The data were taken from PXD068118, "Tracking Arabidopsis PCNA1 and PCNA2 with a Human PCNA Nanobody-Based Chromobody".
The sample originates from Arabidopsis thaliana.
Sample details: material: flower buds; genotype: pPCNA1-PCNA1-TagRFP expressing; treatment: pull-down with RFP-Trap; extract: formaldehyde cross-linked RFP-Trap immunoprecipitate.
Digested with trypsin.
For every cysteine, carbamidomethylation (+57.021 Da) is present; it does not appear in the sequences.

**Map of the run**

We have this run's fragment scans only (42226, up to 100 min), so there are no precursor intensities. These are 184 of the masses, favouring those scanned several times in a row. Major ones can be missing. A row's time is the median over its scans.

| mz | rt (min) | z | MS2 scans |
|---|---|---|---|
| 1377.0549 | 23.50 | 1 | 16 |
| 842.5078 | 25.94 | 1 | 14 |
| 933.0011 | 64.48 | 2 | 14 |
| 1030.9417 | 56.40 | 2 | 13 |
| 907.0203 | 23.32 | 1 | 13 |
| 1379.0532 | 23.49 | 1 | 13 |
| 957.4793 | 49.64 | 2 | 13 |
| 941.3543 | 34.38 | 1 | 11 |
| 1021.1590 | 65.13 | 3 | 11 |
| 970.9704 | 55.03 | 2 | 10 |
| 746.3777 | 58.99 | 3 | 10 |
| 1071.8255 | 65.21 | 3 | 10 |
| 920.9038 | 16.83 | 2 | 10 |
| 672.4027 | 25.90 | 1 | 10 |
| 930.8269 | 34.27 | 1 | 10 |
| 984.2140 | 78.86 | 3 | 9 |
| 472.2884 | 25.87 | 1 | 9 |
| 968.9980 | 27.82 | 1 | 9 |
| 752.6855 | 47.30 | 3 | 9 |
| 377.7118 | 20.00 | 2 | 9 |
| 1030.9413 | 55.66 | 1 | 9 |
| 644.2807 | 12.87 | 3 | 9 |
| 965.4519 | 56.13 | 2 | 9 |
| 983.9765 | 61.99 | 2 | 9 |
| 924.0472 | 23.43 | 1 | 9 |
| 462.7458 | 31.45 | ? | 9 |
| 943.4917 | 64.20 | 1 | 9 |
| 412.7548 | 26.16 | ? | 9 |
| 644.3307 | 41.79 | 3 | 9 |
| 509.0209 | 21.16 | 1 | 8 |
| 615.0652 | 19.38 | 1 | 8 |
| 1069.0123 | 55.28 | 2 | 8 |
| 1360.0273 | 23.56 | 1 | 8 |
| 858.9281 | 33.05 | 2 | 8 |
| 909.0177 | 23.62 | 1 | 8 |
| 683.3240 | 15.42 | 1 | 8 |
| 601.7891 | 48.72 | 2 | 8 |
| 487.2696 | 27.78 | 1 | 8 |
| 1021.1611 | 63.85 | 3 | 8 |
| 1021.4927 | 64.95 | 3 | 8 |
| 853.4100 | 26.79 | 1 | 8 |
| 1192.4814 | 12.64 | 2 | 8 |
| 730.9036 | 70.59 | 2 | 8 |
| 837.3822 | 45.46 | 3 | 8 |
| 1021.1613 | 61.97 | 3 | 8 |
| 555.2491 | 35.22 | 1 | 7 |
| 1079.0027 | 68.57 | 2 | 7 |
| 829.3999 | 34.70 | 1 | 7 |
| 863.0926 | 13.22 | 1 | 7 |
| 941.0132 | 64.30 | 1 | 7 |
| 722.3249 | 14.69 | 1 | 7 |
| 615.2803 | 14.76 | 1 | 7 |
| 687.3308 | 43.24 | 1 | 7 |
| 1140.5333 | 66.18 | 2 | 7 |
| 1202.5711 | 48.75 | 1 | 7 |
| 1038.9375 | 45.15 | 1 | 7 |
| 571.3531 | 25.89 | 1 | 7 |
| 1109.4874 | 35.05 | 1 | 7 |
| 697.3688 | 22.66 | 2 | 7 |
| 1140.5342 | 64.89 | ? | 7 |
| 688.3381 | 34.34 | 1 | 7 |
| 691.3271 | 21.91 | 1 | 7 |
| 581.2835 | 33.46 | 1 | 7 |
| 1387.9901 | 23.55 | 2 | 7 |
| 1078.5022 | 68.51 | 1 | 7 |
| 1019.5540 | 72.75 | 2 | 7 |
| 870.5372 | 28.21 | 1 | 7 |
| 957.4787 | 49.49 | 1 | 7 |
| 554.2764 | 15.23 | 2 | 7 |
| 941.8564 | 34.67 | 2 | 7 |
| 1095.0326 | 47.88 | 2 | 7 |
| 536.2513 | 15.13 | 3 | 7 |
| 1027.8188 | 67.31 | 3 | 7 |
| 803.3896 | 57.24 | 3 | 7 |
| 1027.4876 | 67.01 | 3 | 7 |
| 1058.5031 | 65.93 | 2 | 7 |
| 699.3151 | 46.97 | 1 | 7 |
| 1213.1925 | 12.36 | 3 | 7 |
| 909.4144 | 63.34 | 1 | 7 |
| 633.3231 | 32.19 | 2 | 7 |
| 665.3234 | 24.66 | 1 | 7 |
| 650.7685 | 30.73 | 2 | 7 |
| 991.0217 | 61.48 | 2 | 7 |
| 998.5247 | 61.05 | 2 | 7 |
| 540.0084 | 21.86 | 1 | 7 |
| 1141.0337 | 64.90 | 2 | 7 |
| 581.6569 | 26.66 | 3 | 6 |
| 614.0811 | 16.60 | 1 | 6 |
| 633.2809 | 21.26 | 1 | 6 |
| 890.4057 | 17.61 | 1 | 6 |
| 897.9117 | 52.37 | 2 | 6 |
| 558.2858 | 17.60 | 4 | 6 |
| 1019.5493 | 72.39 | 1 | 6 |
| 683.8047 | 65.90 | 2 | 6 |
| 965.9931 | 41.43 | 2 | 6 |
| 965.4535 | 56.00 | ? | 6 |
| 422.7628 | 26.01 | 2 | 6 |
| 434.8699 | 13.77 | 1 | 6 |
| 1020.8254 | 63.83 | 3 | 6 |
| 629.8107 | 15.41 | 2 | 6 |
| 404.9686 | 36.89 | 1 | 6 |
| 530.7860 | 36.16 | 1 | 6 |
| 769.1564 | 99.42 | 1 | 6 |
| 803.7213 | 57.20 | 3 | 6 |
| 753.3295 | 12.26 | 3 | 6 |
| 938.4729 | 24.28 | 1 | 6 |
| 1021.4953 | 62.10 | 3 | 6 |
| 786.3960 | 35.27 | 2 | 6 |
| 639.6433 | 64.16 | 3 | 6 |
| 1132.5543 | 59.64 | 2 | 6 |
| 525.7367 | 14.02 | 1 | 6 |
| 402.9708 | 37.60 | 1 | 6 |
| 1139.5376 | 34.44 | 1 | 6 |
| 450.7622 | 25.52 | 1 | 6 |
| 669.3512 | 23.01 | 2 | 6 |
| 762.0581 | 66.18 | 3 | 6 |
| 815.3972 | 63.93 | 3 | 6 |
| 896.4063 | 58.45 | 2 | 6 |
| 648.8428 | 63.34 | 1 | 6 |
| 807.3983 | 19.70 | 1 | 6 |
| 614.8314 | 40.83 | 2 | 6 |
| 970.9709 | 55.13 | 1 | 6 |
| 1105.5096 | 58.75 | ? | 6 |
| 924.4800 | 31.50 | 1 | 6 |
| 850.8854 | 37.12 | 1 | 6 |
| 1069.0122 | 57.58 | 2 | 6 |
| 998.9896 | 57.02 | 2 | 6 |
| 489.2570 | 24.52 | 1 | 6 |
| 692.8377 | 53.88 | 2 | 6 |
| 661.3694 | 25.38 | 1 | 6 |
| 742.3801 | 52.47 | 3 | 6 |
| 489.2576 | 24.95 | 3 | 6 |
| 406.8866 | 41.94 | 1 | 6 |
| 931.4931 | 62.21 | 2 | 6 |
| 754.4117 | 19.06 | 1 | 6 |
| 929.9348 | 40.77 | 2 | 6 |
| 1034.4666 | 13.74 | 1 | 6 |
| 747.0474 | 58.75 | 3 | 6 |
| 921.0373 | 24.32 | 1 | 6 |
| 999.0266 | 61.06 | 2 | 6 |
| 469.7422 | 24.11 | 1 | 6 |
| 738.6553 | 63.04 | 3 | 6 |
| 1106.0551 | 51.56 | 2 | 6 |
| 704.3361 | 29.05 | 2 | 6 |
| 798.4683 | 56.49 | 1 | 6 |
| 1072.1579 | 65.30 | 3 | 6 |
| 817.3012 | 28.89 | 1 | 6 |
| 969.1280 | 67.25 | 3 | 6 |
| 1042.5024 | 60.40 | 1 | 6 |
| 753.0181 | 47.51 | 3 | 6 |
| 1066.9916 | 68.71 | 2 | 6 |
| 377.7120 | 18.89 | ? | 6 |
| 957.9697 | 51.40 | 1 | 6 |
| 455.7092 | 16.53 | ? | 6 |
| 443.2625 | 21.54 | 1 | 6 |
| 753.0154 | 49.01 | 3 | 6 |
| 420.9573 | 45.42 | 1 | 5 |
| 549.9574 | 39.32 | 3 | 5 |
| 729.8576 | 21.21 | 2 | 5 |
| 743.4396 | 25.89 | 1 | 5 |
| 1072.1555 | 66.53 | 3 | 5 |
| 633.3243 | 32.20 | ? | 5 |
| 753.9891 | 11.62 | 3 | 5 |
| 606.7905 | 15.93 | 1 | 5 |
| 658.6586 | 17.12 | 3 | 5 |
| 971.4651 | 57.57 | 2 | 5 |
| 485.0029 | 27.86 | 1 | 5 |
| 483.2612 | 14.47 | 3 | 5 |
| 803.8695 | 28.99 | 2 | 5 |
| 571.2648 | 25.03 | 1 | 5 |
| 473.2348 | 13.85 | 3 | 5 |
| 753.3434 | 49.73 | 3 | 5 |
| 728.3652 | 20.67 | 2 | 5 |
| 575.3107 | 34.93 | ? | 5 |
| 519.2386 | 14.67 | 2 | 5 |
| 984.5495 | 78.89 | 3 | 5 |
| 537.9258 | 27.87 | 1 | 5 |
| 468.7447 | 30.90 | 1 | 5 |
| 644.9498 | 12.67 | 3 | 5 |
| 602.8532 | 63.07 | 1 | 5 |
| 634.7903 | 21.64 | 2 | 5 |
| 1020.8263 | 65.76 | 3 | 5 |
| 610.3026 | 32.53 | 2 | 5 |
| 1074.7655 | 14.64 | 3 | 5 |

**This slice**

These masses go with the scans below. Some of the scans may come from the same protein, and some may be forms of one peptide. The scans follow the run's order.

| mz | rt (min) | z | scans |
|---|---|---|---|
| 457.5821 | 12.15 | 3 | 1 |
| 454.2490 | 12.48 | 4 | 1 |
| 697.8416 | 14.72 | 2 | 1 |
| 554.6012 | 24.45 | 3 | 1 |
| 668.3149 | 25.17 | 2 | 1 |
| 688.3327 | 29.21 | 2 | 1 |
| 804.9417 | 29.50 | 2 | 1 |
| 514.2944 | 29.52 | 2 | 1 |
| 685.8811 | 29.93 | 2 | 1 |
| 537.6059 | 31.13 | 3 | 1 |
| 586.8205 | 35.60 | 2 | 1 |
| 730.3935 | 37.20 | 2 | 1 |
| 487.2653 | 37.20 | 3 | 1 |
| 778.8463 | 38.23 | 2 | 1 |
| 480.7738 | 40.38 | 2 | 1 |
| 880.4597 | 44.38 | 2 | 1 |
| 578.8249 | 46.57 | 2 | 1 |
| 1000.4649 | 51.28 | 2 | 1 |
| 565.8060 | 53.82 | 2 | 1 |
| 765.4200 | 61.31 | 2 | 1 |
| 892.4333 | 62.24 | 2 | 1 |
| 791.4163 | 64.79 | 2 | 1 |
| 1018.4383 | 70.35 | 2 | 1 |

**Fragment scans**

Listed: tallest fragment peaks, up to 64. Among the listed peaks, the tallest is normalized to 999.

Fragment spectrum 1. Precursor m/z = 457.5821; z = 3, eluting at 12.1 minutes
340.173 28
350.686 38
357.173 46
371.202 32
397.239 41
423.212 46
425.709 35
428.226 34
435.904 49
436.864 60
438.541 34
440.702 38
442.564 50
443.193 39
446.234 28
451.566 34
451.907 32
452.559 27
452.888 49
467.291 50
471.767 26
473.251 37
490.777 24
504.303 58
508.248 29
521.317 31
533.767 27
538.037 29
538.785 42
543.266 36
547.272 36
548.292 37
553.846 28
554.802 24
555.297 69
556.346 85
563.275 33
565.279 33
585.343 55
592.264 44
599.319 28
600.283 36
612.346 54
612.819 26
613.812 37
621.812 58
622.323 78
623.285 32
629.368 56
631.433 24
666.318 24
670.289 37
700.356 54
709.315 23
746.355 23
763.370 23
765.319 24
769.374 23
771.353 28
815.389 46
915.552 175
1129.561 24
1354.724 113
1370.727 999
Candidates, best first:
  KLGGTVDDTHTVK (confidence 0.90)
Peak labels: 585.343 -> y5, 700.356 -> y6 +D, 350.686 -> y6^2+, 815.389 -> y7 +D, 508.248 -> y9^2+ +TV, 1129.561 -> y11 +GG, 565.279 -> y11^2+, 621.812 -> y12^2+ +L, 556.346 -> b6, 563.275 -> b11^2+, 612.819 -> b12^2+ +V, 769.374 -> b8-17, 451.907 -> parent-17^3+, 1370.727 -> parent

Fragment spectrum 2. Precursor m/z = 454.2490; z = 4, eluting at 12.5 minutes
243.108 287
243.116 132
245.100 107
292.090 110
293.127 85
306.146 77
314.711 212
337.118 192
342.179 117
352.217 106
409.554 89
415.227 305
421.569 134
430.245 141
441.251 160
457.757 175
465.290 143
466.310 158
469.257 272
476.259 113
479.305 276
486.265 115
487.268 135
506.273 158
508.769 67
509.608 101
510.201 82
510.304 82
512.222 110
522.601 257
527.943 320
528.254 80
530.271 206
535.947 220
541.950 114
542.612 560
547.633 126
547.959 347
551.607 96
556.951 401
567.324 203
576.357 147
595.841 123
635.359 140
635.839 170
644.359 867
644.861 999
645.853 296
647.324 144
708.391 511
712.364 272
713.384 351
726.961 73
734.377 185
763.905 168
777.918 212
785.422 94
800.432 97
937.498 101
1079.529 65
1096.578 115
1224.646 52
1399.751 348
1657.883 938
Candidates, best first:
  GVNQQPPRPKPEPVDR (confidence 0.99)
Peak labels: 486.265 -> y4, 712.364 -> y6 +PE, 937.498 -> y8 +PK, 469.257 -> y8^2+, 595.841 -> y10^2+ +PR, 644.359 -> y11^2+ +P, 708.391 -> y12^2+ +Q, 1657.883 -> y14 +NQ, 415.227 -> y14^4+, 713.384 -> b13^2+, 635.359 -> y11-18^2+, 635.839 -> y11-17^2+, 763.905 -> y13-17^2+, 342.179 -> VNQ internal, 479.305 -> PRPK internal, 576.357 -> PPRPK internal, 644.861 -> y11^2+ iso1

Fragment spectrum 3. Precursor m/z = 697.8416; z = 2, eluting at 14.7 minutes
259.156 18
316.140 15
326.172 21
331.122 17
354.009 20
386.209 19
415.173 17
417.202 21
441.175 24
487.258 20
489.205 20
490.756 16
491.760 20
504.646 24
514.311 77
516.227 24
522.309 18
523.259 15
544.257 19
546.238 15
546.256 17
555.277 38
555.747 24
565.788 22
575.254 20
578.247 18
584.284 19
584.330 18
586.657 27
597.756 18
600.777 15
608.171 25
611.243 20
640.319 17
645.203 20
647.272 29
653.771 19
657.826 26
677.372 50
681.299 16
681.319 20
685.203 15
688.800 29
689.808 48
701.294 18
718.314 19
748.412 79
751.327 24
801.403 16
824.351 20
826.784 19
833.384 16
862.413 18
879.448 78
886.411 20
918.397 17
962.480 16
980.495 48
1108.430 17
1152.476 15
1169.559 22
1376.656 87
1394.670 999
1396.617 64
Candidates, best first:
  EVGETMAYPNRK (confidence 0.99)
Peak labels: 514.311 -> y4, 677.372 -> y5 +Y, 748.412 -> y6 +A, 879.448 -> y7 +M, 980.495 -> y8 +T, 490.756 -> y8^2+, 555.277 -> y9^2+ +E, 516.227 -> b5, 647.272 -> b6 +M, 718.314 -> b7 +A, 862.413 -> y7-17, 962.480 -> y8-18, 1394.670 -> parent

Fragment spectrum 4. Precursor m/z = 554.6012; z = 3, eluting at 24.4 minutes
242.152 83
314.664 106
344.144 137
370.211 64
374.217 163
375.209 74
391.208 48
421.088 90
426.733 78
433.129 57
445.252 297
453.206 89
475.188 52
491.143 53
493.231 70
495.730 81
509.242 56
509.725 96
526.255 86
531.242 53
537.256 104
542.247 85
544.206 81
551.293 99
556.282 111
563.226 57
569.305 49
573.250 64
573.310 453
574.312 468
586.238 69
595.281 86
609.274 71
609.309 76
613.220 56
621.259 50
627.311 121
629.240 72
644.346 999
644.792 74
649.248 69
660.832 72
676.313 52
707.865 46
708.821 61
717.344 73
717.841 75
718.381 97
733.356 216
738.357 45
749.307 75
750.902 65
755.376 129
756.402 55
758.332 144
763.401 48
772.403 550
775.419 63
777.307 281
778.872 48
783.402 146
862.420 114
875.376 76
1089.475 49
Candidates, best first:
  IDDMSSQLQAQAAQR (confidence 0.99)
Peak labels: 374.217 -> y3 +AQR, 445.252 -> y4 +A, 573.310 -> y5 +Q, 644.346 -> y6 +A, 772.403 -> y7 +Q, 717.344 -> y13^2+, 344.144 -> b3 +IDD, 475.188 -> b4 +M, 649.248 -> b6 +SS, 777.307 -> b7 +Q, 1089.475 -> b10 +LQA, 556.282 -> y5-17, 627.311 -> y6-17, 755.376 -> y7-17, 708.821 -> y13-17^2+, 544.206 -> b5-18, 749.307 -> a7, 370.211 -> QLQ internal, 717.841 -> y13^2+ iso1

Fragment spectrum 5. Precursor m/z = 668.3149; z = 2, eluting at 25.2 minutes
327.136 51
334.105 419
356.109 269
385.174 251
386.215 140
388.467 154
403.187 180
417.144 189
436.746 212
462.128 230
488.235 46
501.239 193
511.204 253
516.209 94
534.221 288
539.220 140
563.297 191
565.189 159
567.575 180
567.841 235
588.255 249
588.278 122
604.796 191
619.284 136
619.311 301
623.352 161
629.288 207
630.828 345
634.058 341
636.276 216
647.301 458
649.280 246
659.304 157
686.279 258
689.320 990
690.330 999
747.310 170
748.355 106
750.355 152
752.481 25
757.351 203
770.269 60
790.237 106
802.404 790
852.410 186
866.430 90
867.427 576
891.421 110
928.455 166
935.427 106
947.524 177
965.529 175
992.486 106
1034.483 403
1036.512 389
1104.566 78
Candidates, best first:
  SDVTMLTSDNPR (confidence 0.99)
Peak labels: 386.215 -> y3 +NPR, 501.239 -> y4 +D, 588.278 -> y5 +S, 689.320 -> y6 +T, 802.404 -> y7 +L, 1034.483 -> y9 +TM, 403.187 -> b4, 534.221 -> b5 +M, 647.301 -> b6 +L, 748.355 -> b7 +T, 385.174 -> b4-18, 516.209 -> b5-18, 629.288 -> b6-18, 619.311 -> a6, 659.304 -> parent-18^2+

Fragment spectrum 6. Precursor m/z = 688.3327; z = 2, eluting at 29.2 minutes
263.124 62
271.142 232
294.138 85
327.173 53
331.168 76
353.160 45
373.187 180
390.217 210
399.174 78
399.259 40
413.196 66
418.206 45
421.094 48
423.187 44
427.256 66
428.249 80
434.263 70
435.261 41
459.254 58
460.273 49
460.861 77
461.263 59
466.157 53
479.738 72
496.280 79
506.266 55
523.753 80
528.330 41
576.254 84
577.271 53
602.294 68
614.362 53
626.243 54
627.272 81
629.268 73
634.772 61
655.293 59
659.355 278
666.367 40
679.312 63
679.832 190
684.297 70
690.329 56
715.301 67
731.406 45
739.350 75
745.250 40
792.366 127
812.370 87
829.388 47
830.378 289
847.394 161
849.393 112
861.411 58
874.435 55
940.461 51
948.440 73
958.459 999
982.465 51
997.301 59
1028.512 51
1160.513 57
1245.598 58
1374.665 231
Candidates, best first: no reliable match

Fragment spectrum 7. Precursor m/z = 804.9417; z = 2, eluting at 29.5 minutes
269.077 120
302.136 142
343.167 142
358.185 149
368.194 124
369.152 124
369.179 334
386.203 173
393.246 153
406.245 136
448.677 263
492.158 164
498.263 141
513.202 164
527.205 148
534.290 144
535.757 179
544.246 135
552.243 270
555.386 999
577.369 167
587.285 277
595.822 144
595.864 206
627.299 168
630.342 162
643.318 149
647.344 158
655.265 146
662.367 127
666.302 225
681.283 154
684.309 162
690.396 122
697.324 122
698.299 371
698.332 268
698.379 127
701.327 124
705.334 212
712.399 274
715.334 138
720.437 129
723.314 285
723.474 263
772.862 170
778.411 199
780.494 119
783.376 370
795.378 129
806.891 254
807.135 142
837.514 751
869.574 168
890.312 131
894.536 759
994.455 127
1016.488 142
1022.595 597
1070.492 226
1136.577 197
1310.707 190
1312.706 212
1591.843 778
Candidates, best first:
  ANISSNQGGGPAPVLVK (confidence 0.99)
Peak labels: 555.386 -> y5, 723.474 -> y7 +PA, 780.494 -> y8 +G, 837.514 -> y9 +G, 894.536 -> y10 +G, 1022.595 -> y11 +Q, 1310.707 -> y14 +SSN, 712.399 -> y15^2+ +I, 386.203 -> b4, 587.285 -> b6 +SN, 715.334 -> b7 +Q, 647.344 -> y14-17^2+, 368.194 -> b4-18, 369.179 -> b4-17, 697.324 -> b7-18, 698.299 -> b7-17, 577.369 -> PAPVLV internal

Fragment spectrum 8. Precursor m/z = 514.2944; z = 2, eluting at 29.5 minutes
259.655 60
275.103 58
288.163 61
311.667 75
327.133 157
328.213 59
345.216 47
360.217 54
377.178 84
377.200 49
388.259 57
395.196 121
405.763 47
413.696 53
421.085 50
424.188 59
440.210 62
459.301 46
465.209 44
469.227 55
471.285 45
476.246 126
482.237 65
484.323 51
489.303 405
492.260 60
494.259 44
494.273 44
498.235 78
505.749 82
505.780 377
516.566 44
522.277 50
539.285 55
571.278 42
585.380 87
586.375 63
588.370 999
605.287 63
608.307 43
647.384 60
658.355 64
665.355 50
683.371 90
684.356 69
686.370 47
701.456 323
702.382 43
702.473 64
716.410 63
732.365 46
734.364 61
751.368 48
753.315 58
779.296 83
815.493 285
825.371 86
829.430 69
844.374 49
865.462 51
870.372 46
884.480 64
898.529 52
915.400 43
Candidates, best first:
  (+26.02)-EGNIVTQIK (confidence 0.85)
Peak labels: 388.259 -> y3 +QIK, 489.303 -> y4 +T, 588.370 -> y5 +V, 701.456 -> y6 +I, 815.493 -> y7 +N, 327.133 -> b3 +(+26.02)-EGN, 440.210 -> b4 +I, 539.285 -> b5 +V, 471.285 -> y4-18, 751.368 -> b7-17, 505.780 -> parent-17^2+

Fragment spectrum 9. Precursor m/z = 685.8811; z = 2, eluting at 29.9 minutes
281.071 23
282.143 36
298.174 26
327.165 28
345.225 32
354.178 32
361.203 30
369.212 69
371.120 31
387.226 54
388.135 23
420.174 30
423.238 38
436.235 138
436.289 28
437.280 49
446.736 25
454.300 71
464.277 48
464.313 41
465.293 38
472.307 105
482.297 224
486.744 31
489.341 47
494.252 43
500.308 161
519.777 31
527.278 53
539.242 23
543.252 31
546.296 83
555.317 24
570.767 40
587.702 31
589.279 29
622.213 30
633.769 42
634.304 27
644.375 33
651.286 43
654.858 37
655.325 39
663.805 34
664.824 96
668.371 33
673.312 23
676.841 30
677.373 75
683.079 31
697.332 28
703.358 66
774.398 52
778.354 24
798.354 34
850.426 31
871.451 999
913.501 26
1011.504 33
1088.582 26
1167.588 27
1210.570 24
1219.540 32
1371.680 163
Candidates, best first:
  IATTLPASAPDSVK (confidence 0.90)
Peak labels: 703.358 -> y7, 774.398 -> y8 +A, 871.451 -> y9 +P, 436.235 -> y9^2+, 387.226 -> b4, 500.308 -> b5 +L, 527.278 -> y5-18, 369.212 -> b4-18, 482.297 -> b5-18, 677.373 -> parent-17^2+, 327.165 -> PASA internal, 539.242 -> PASAPD internal

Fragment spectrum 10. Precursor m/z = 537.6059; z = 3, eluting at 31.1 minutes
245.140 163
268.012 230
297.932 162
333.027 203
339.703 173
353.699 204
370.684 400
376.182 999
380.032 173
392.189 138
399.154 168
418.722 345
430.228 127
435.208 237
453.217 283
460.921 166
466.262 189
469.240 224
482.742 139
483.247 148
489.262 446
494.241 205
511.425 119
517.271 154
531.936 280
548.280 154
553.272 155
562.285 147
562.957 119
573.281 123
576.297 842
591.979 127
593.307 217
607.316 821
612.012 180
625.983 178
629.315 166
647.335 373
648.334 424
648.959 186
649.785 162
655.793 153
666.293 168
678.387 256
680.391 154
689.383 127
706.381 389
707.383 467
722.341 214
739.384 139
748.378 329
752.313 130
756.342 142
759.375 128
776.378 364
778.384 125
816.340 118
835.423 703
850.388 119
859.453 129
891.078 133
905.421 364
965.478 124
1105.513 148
Candidates, best first:
  LGHADLVEEASLGDGK (confidence 0.99)
Peak labels: 376.182 -> y4, 489.262 -> y5 +L, 245.140 -> y5^2+, 576.297 -> y6 +S, 647.335 -> y7 +A, 776.378 -> y8 +E, 905.421 -> y9 +E, 453.217 -> y9^2+, 494.241 -> b5, 607.316 -> b6 +L, 706.381 -> b7 +V, 353.699 -> b7^2+, 835.423 -> b8 +E, 482.742 -> b9^2+ +E, 629.315 -> y7-18, 531.936 -> parent-17^3+, 483.247 -> b9^2+ iso1

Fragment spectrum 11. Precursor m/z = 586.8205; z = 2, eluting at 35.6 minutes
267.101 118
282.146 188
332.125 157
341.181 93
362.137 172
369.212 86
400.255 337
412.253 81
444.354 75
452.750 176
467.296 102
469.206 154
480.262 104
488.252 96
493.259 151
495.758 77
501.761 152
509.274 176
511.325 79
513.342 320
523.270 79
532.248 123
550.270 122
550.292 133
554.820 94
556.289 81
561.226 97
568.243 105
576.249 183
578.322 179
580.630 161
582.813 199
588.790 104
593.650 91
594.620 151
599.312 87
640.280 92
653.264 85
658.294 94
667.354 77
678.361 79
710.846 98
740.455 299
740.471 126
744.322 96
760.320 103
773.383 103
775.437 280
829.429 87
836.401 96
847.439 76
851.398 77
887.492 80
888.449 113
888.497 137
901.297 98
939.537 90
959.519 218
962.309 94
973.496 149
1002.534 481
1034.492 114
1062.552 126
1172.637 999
Candidates, best first:
  VADM(+15.99)VQLPGVK (confidence 0.99)
Peak labels: 400.255 -> y4, 513.342 -> y5 +L, 740.471 -> y7 +VQ, 887.492 -> y8 +M(+15.99), 1002.534 -> y9 +D, 501.761 -> y9^2+, 532.248 -> b5, 773.383 -> b7 +QL, 493.259 -> y9-17^2+, 554.820 -> parent-64^2+, 1172.637 -> parent

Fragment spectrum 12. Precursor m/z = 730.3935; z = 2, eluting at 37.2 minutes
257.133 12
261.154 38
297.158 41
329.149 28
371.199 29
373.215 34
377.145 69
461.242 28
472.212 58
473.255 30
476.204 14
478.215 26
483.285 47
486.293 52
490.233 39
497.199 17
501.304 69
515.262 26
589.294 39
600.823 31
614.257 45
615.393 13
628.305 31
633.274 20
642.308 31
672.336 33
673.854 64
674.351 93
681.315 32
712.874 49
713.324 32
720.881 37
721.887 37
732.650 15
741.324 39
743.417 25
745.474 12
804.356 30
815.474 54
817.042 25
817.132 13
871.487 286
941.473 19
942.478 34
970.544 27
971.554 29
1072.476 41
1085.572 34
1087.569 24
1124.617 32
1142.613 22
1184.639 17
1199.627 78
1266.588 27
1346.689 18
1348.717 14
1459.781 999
Candidates, best first:
  LFGGDVGAELKPEK (confidence 0.99)
Peak labels: 373.215 -> y3 +PEK, 501.304 -> y4 +K, 743.417 -> y6 +EL, 871.487 -> y8 +GA, 970.544 -> y9 +V, 1085.572 -> y10 +D, 1142.613 -> y11 +G, 1199.627 -> y12 +G, 1346.689 -> y13 +F, 673.854 -> y13^2+, 490.233 -> b5, 589.294 -> b6 +V, 1087.569 -> b11, 1184.639 -> b12 +P, 483.285 -> y4-18, 1124.617 -> y11-18, 472.212 -> b5-18, 628.305 -> b7-18, 941.473 -> b10-18, 721.887 -> parent-17^2+, 1459.781 -> parent, 377.145 -> FGGD internal, 674.351 -> y13^2+ iso1, 971.554 -> y9 iso1

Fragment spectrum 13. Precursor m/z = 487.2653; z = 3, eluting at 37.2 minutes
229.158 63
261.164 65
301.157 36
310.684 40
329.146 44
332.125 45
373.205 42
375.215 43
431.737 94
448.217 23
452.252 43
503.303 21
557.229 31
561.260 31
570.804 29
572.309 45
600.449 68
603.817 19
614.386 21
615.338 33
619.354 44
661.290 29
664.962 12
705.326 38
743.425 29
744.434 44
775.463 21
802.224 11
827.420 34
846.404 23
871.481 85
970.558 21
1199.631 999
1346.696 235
The same neutral mass as scan 12, in a different charge state and at about the same time. The peaks in common include scan 12's y3, y6, y8, y9, y12 and y13.
Candidates, best first:
  LFGGDVGAELKPEK (confidence 0.99)
Peak labels: 373.205 -> y3 +PEK, 614.386 -> y5 +LK, 743.425 -> y6 +E, 871.481 -> y8 +GA, 970.558 -> y9 +V, 1199.631 -> y12 +GGD, 1346.696 -> y13 +F, 261.164 -> b2 +LF, 846.404 -> b9, 329.146 -> GGDV internal

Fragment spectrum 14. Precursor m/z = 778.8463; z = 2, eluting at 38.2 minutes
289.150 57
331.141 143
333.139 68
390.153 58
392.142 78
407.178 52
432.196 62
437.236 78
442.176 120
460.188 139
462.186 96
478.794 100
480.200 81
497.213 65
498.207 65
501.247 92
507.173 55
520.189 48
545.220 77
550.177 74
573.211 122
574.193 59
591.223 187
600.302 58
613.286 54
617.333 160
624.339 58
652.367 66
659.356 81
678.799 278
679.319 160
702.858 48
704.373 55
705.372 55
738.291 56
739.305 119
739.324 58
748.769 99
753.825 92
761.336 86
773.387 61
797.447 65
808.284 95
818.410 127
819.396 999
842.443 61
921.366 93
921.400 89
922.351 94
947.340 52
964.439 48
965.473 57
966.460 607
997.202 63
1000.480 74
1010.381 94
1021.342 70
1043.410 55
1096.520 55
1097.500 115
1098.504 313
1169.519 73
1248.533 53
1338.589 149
Candidates, best first:
  EAMQMFN(+0.98)SSQIGGR (confidence 0.98)
Peak labels: 617.333 -> y6, 704.373 -> y7 +S, 819.396 -> y8 +N(+0.98), 966.460 -> y9 +F, 1097.500 -> y10 +M, 613.286 -> y11^2+ +Q, 678.799 -> y12^2+ +M, 460.188 -> b4, 591.223 -> b5 +M, 738.291 -> b6 +F, 600.302 -> y6-17, 1338.589 -> y12-18, 442.176 -> b4-18, 573.211 -> b5-18, 574.193 -> b5-17, 922.351 -> b8-18, 331.141 -> AMQ internal

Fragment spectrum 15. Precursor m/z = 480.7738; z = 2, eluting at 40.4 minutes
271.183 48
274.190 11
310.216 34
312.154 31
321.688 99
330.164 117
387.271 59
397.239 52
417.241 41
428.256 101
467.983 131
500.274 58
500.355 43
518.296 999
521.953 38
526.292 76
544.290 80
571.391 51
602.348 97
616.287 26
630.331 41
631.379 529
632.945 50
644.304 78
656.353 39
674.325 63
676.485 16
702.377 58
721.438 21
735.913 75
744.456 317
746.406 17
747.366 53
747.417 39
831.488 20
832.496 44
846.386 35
Candidates, best first:
  ESLITELR (confidence 0.99)
Peak labels: 417.241 -> y3 +ELR, 518.296 -> y4 +T, 631.379 -> y5 +I, 744.456 -> y6 +L, 831.488 -> y7 +S, 330.164 -> b3 +ESL, 544.290 -> b5 +IT, 500.274 -> y4-18, 312.154 -> b3-18, 526.292 -> b5-18

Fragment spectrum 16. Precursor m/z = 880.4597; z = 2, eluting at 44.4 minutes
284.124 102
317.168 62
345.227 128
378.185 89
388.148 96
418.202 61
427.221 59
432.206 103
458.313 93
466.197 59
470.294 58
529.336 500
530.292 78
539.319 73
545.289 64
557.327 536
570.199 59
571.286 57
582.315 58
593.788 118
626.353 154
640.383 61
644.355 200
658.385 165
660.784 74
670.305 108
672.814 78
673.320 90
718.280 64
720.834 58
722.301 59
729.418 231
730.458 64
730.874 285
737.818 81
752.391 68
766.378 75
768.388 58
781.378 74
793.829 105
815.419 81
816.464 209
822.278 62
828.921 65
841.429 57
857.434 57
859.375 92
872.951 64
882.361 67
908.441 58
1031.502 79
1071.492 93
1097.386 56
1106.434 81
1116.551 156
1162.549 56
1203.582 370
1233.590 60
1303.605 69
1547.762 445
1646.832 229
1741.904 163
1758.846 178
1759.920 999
Candidates, best first:
  LVSSGISGNESAEALIGR (confidence 0.99)
Peak labels: 345.227 -> y3 +IGR, 458.313 -> y4 +L, 529.336 -> y5 +A, 658.385 -> y6 +E, 729.418 -> y7 +A, 816.464 -> y8 +S, 1116.551 -> y11 +GNE, 1203.582 -> y12 +S, 730.874 -> y15^2+ +SGI, 1547.762 -> y16 +S, 1646.832 -> y17 +V, 557.327 -> b6, 644.355 -> b7 +S, 815.419 -> b9 +GN, 1031.502 -> b11 +ES, 640.383 -> y6-18, 593.788 -> y12-17^2+, 539.319 -> b6-18, 626.353 -> b7-18, 1759.920 -> parent

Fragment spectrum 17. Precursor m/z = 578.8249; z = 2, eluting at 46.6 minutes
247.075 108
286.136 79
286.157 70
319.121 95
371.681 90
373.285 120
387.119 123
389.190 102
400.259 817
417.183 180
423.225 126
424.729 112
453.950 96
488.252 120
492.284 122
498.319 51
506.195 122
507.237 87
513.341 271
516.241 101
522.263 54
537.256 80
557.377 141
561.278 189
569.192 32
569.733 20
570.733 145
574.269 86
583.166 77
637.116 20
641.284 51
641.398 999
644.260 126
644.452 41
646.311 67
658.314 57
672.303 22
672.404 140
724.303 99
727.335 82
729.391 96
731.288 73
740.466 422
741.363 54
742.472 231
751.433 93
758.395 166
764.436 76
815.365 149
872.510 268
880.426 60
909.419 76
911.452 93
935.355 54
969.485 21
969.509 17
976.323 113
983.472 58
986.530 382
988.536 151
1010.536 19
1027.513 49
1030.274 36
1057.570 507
Relative to scan 11, the neutral mass is about 15.99 Da lighter. Recurring here: scan 11's y4, y5 and y7. Shifted by that mass: that scan's y9 to 986.530.
Candidates, best first:
  VADMVQLPGVK (confidence 0.99)
Peak labels: 400.259 -> y4, 513.341 -> y5 +L, 641.398 -> y6 +Q, 740.466 -> y7 +V, 986.530 -> y9 +DM, 1057.570 -> y10 +A, 286.136 -> b3 +VAD, 417.183 -> b4 +M, 516.241 -> b5 +V, 911.452 -> b9, 1010.536 -> b10 +V, 969.509 -> y9-17, 488.252 -> a5, 247.075 -> DM internal

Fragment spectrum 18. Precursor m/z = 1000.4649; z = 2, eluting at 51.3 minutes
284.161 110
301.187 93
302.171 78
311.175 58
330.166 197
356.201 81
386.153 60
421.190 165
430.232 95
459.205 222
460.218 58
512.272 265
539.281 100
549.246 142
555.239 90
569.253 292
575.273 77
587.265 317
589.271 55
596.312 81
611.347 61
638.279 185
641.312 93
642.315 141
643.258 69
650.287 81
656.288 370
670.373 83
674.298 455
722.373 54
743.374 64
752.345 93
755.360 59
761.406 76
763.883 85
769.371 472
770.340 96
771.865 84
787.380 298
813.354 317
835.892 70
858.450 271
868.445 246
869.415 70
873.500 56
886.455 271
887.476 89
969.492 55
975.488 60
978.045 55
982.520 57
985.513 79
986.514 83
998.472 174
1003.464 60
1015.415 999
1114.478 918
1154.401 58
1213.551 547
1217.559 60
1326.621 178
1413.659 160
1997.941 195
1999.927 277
Candidates, best first:
  TDIEQSIVVSDYTQMDR (confidence 0.99)
Peak labels: 421.190 -> y3 +MDR, 549.246 -> y4 +Q, 650.287 -> y5 +T, 813.354 -> y6 +Y, 1015.415 -> y8 +SD, 1114.478 -> y9 +V, 1213.551 -> y10 +V, 1326.621 -> y11 +I, 1413.659 -> y12 +S, 835.892 -> y14^2+ +EQ, 330.166 -> b3 +TDI, 459.205 -> b4 +E, 587.265 -> b5 +Q, 674.298 -> b6 +S, 787.380 -> b7 +I, 886.455 -> b8 +V, 985.513 -> b9 +V, 569.253 -> b5-18, 656.288 -> b6-18, 769.371 -> b7-18, 868.445 -> b8-18, 869.415 -> b8-17, 302.171 -> a3, 858.450 -> a8, 1999.927 -> parent, 986.514 -> b9 iso1

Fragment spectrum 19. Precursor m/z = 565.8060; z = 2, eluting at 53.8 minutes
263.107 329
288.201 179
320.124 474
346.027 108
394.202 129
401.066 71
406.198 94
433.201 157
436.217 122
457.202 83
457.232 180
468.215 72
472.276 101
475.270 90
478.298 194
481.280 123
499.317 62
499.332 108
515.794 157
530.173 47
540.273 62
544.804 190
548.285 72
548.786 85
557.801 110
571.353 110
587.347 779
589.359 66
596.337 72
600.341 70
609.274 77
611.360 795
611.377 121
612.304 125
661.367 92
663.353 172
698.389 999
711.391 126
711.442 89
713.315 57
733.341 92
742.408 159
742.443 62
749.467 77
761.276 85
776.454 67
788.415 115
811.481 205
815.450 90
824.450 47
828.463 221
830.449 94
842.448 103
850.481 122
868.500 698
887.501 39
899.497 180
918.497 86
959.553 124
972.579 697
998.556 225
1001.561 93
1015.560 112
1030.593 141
Candidates, best first:
  DFGLSGH(+15.99)ILR (confidence 0.65)
Peak labels: 288.201 -> y2 +LR, 611.360 -> y5 +GH(+15.99)I, 698.389 -> y6 +S, 811.481 -> y7 +L, 868.500 -> y8 +G, 1015.560 -> y9 +F, 263.107 -> b2 +DF, 320.124 -> b3 +G, 433.201 -> b4 +L, 850.481 -> y8-18, 998.556 -> y9-17

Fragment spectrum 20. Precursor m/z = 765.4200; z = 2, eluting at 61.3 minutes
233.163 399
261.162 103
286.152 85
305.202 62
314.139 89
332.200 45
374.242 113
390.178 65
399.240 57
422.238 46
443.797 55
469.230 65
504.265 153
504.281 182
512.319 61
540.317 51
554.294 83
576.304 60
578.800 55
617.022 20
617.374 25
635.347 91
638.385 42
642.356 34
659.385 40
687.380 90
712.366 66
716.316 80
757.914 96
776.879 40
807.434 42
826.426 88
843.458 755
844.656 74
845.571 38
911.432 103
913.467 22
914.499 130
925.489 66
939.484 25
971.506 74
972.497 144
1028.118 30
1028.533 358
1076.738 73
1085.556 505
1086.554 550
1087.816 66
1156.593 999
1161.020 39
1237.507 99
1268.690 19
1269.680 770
Candidates, best first:
  FLIAGGGAPEIELSR (confidence 0.99)
Peak labels: 504.281 -> y4, 617.374 -> y5 +I, 843.458 -> y7 +PE, 422.238 -> y7^2+, 914.499 -> y8 +A, 971.506 -> y9 +G, 1028.533 -> y10 +G, 1085.556 -> y11 +G, 1156.593 -> y12 +A, 578.800 -> y12^2+, 1269.680 -> y13 +I, 635.347 -> y13^2+, 261.162 -> b2 +FL, 374.242 -> b3 +I, 687.380 -> b8, 913.467 -> b10 +PE, 1268.690 -> b13 +IEL, 826.426 -> y7-17, 233.163 -> a2, 659.385 -> a8, 469.230 -> PEIE internal, 1086.554 -> y11 iso1

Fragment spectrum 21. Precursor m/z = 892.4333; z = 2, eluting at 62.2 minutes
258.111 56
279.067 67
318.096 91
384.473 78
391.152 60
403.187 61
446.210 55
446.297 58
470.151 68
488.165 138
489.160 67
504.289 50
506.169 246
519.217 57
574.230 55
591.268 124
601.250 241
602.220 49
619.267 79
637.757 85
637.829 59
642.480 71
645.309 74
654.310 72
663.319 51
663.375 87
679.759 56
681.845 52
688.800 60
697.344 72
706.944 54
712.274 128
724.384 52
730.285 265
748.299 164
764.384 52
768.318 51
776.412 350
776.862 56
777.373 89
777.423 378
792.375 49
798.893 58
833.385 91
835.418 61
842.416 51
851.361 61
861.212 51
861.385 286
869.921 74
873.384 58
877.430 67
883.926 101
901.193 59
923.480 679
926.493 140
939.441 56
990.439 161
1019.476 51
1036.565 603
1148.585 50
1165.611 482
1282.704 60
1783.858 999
Candidates, best first:
  TSSDDIELFNTDSLVK (confidence 0.90)
Peak labels: 446.297 -> y4, 776.412 -> y7 +NTD, 923.480 -> y8 +F, 1036.565 -> y9 +L, 1165.611 -> y10 +E, 391.152 -> b4, 506.169 -> b5 +D, 619.267 -> b6 +I, 748.299 -> b7 +E, 861.385 -> b8 +L, 1148.585 -> y10-17, 833.385 -> y15-17^2+, 258.111 -> b3-18, 488.165 -> b5-18, 601.250 -> b6-18, 730.285 -> b7-18, 990.439 -> b9-18, 883.926 -> parent-17^2+, 1783.858 -> parent

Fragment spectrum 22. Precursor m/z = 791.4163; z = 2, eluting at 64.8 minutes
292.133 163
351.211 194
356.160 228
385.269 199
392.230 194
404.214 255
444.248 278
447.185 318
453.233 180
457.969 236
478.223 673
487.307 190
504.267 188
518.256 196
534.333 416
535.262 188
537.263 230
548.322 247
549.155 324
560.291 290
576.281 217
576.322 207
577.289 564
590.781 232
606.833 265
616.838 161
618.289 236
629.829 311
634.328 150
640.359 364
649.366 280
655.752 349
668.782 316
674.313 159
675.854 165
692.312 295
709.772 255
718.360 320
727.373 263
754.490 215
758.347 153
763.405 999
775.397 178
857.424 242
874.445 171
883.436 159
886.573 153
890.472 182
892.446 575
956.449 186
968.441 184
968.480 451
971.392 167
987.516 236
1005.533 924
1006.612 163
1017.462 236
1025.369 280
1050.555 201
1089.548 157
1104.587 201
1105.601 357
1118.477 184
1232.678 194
Candidates, best first:
  SVYQVLENYTLPR (confidence 0.99)
Peak labels: 649.366 -> y5, 763.405 -> y6 +N, 892.446 -> y7 +E, 1005.533 -> y8 +L, 1104.587 -> y9 +V, 1232.678 -> y10 +Q, 616.838 -> y10^2+, 478.223 -> b4, 577.289 -> b5 +V, 874.445 -> y7-18, 987.516 -> y8-18

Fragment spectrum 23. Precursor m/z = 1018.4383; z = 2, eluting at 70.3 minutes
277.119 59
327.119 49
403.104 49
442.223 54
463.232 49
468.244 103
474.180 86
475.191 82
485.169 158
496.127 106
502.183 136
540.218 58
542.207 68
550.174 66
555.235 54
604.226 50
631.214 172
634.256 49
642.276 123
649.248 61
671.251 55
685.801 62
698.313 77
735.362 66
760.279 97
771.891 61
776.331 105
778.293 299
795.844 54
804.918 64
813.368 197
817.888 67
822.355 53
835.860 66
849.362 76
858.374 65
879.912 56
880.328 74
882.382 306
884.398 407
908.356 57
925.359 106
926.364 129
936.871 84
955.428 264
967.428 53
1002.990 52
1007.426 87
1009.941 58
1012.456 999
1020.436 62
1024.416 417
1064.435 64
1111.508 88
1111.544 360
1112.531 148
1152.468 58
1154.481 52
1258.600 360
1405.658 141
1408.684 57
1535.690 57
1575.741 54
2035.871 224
Candidates, best first:
  DGDDVEFFVGAASEEFSSK (confidence 0.99)
Peak labels: 468.244 -> y4, 813.368 -> y7 +SEE, 884.398 -> y8 +A, 955.428 -> y9 +A, 1012.456 -> y10 +G, 1111.544 -> y11 +V, 1258.600 -> y12 +F, 1405.658 -> y13 +F, 403.104 -> b4, 502.183 -> b5 +V, 631.214 -> b6 +E, 778.293 -> b7 +F, 925.359 -> b8 +F, 1024.416 -> b9 +V, 1152.468 -> b11 +GA, 760.279 -> b7-18, 474.180 -> a5, 1009.941 -> parent-17^2+, 2035.871 -> parent, 277.119 -> EF internal

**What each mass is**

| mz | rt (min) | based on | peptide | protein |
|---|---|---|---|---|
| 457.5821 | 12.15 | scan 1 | KLGGTVDDTHTVK | CCT4 |
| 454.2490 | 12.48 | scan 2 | GVNQQPPRPKPEPVDR | At2g45640 |
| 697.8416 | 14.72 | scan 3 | EVGETMAYPNRK | At2g45640 |
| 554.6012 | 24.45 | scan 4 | IDDMSSQLQAQAAQR | At4g10480 |
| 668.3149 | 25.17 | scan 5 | SDVTMLTSDNPR | MURE |
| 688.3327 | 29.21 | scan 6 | unassigned | - |
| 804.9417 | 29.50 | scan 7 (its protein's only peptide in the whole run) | ANISSNQGGGPAPVLVK | EIF(ISO)4G1 (rests on one peptide) |
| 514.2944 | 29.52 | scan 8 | (+26.02)-EGNIVTQIK | RPL3A |
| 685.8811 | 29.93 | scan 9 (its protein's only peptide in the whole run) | IATTLPASAPDSVK | T3F20.1 (rests on one peptide) |
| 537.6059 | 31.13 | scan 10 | LGHADLVEEASLGDGK | CCT4 |
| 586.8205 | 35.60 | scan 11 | VADM(+15.99)VQLPGVK | RFC1 |
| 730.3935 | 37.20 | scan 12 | LFGGDVGAELKPEK | AGP31 |
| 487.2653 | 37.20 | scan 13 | LFGGDVGAELKPEK | AGP31 |
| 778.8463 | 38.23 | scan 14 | EAMQMFN(+0.98)SSQIGGR | CP33 |
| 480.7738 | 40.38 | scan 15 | ESLITELR | EML1 (or a close relative) |
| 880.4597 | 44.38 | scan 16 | LVSSGISGNESAEALIGR | EML1 |
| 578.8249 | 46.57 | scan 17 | VADMVQLPGVK | RFC1 |
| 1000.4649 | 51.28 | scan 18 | TDIEQSIVVSDYTQMDR | CCT4 |
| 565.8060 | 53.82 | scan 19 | DFGLSGH(+15.99)ILR (uncertain) | rps14, if the peptide is right |
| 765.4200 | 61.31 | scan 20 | FLIAGGGAPEIELSR | CCT4 |
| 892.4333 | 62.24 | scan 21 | TSSDDIELFNTDSLVK | EML1 |
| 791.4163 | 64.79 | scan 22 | SVYQVLENYTLPR | Uncharacterized protein (F4HXM8) |
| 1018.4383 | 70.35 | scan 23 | DGDDVEFFVGAASEEFSSK | Uncharacterized protein (F4HXM8) |

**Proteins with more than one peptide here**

- Scans 1, 10, 18 and 20: 4 peptides of T-complex protein 1 subunit delta (CCT4, Q9LV21). These scans cover residues 209-221, 256-272, 354-369 and 417-431 of its 536 residues.
- Scans 2 and 3: 2 peptides of Histone deacetylase complex subunit SAP18 (At2g45640, O64644). These scans cover residues 20-35 and 117-128 of its 152 residues.
- Scans 15, 16 and 21: 3 peptides of Protein EMSY-LIKE 1 (EML1, Q9C7C4). These scans cover residues 32-39, 122-139 and 252-267 of its 327 residues. 1 of the peptides could also come from a close relative.
- Scans 22 and 23: 2 peptides of Uncharacterized protein (At1g02813, F4HXM8). These scans cover residues 24-36 and 110-128 of its 149 residues.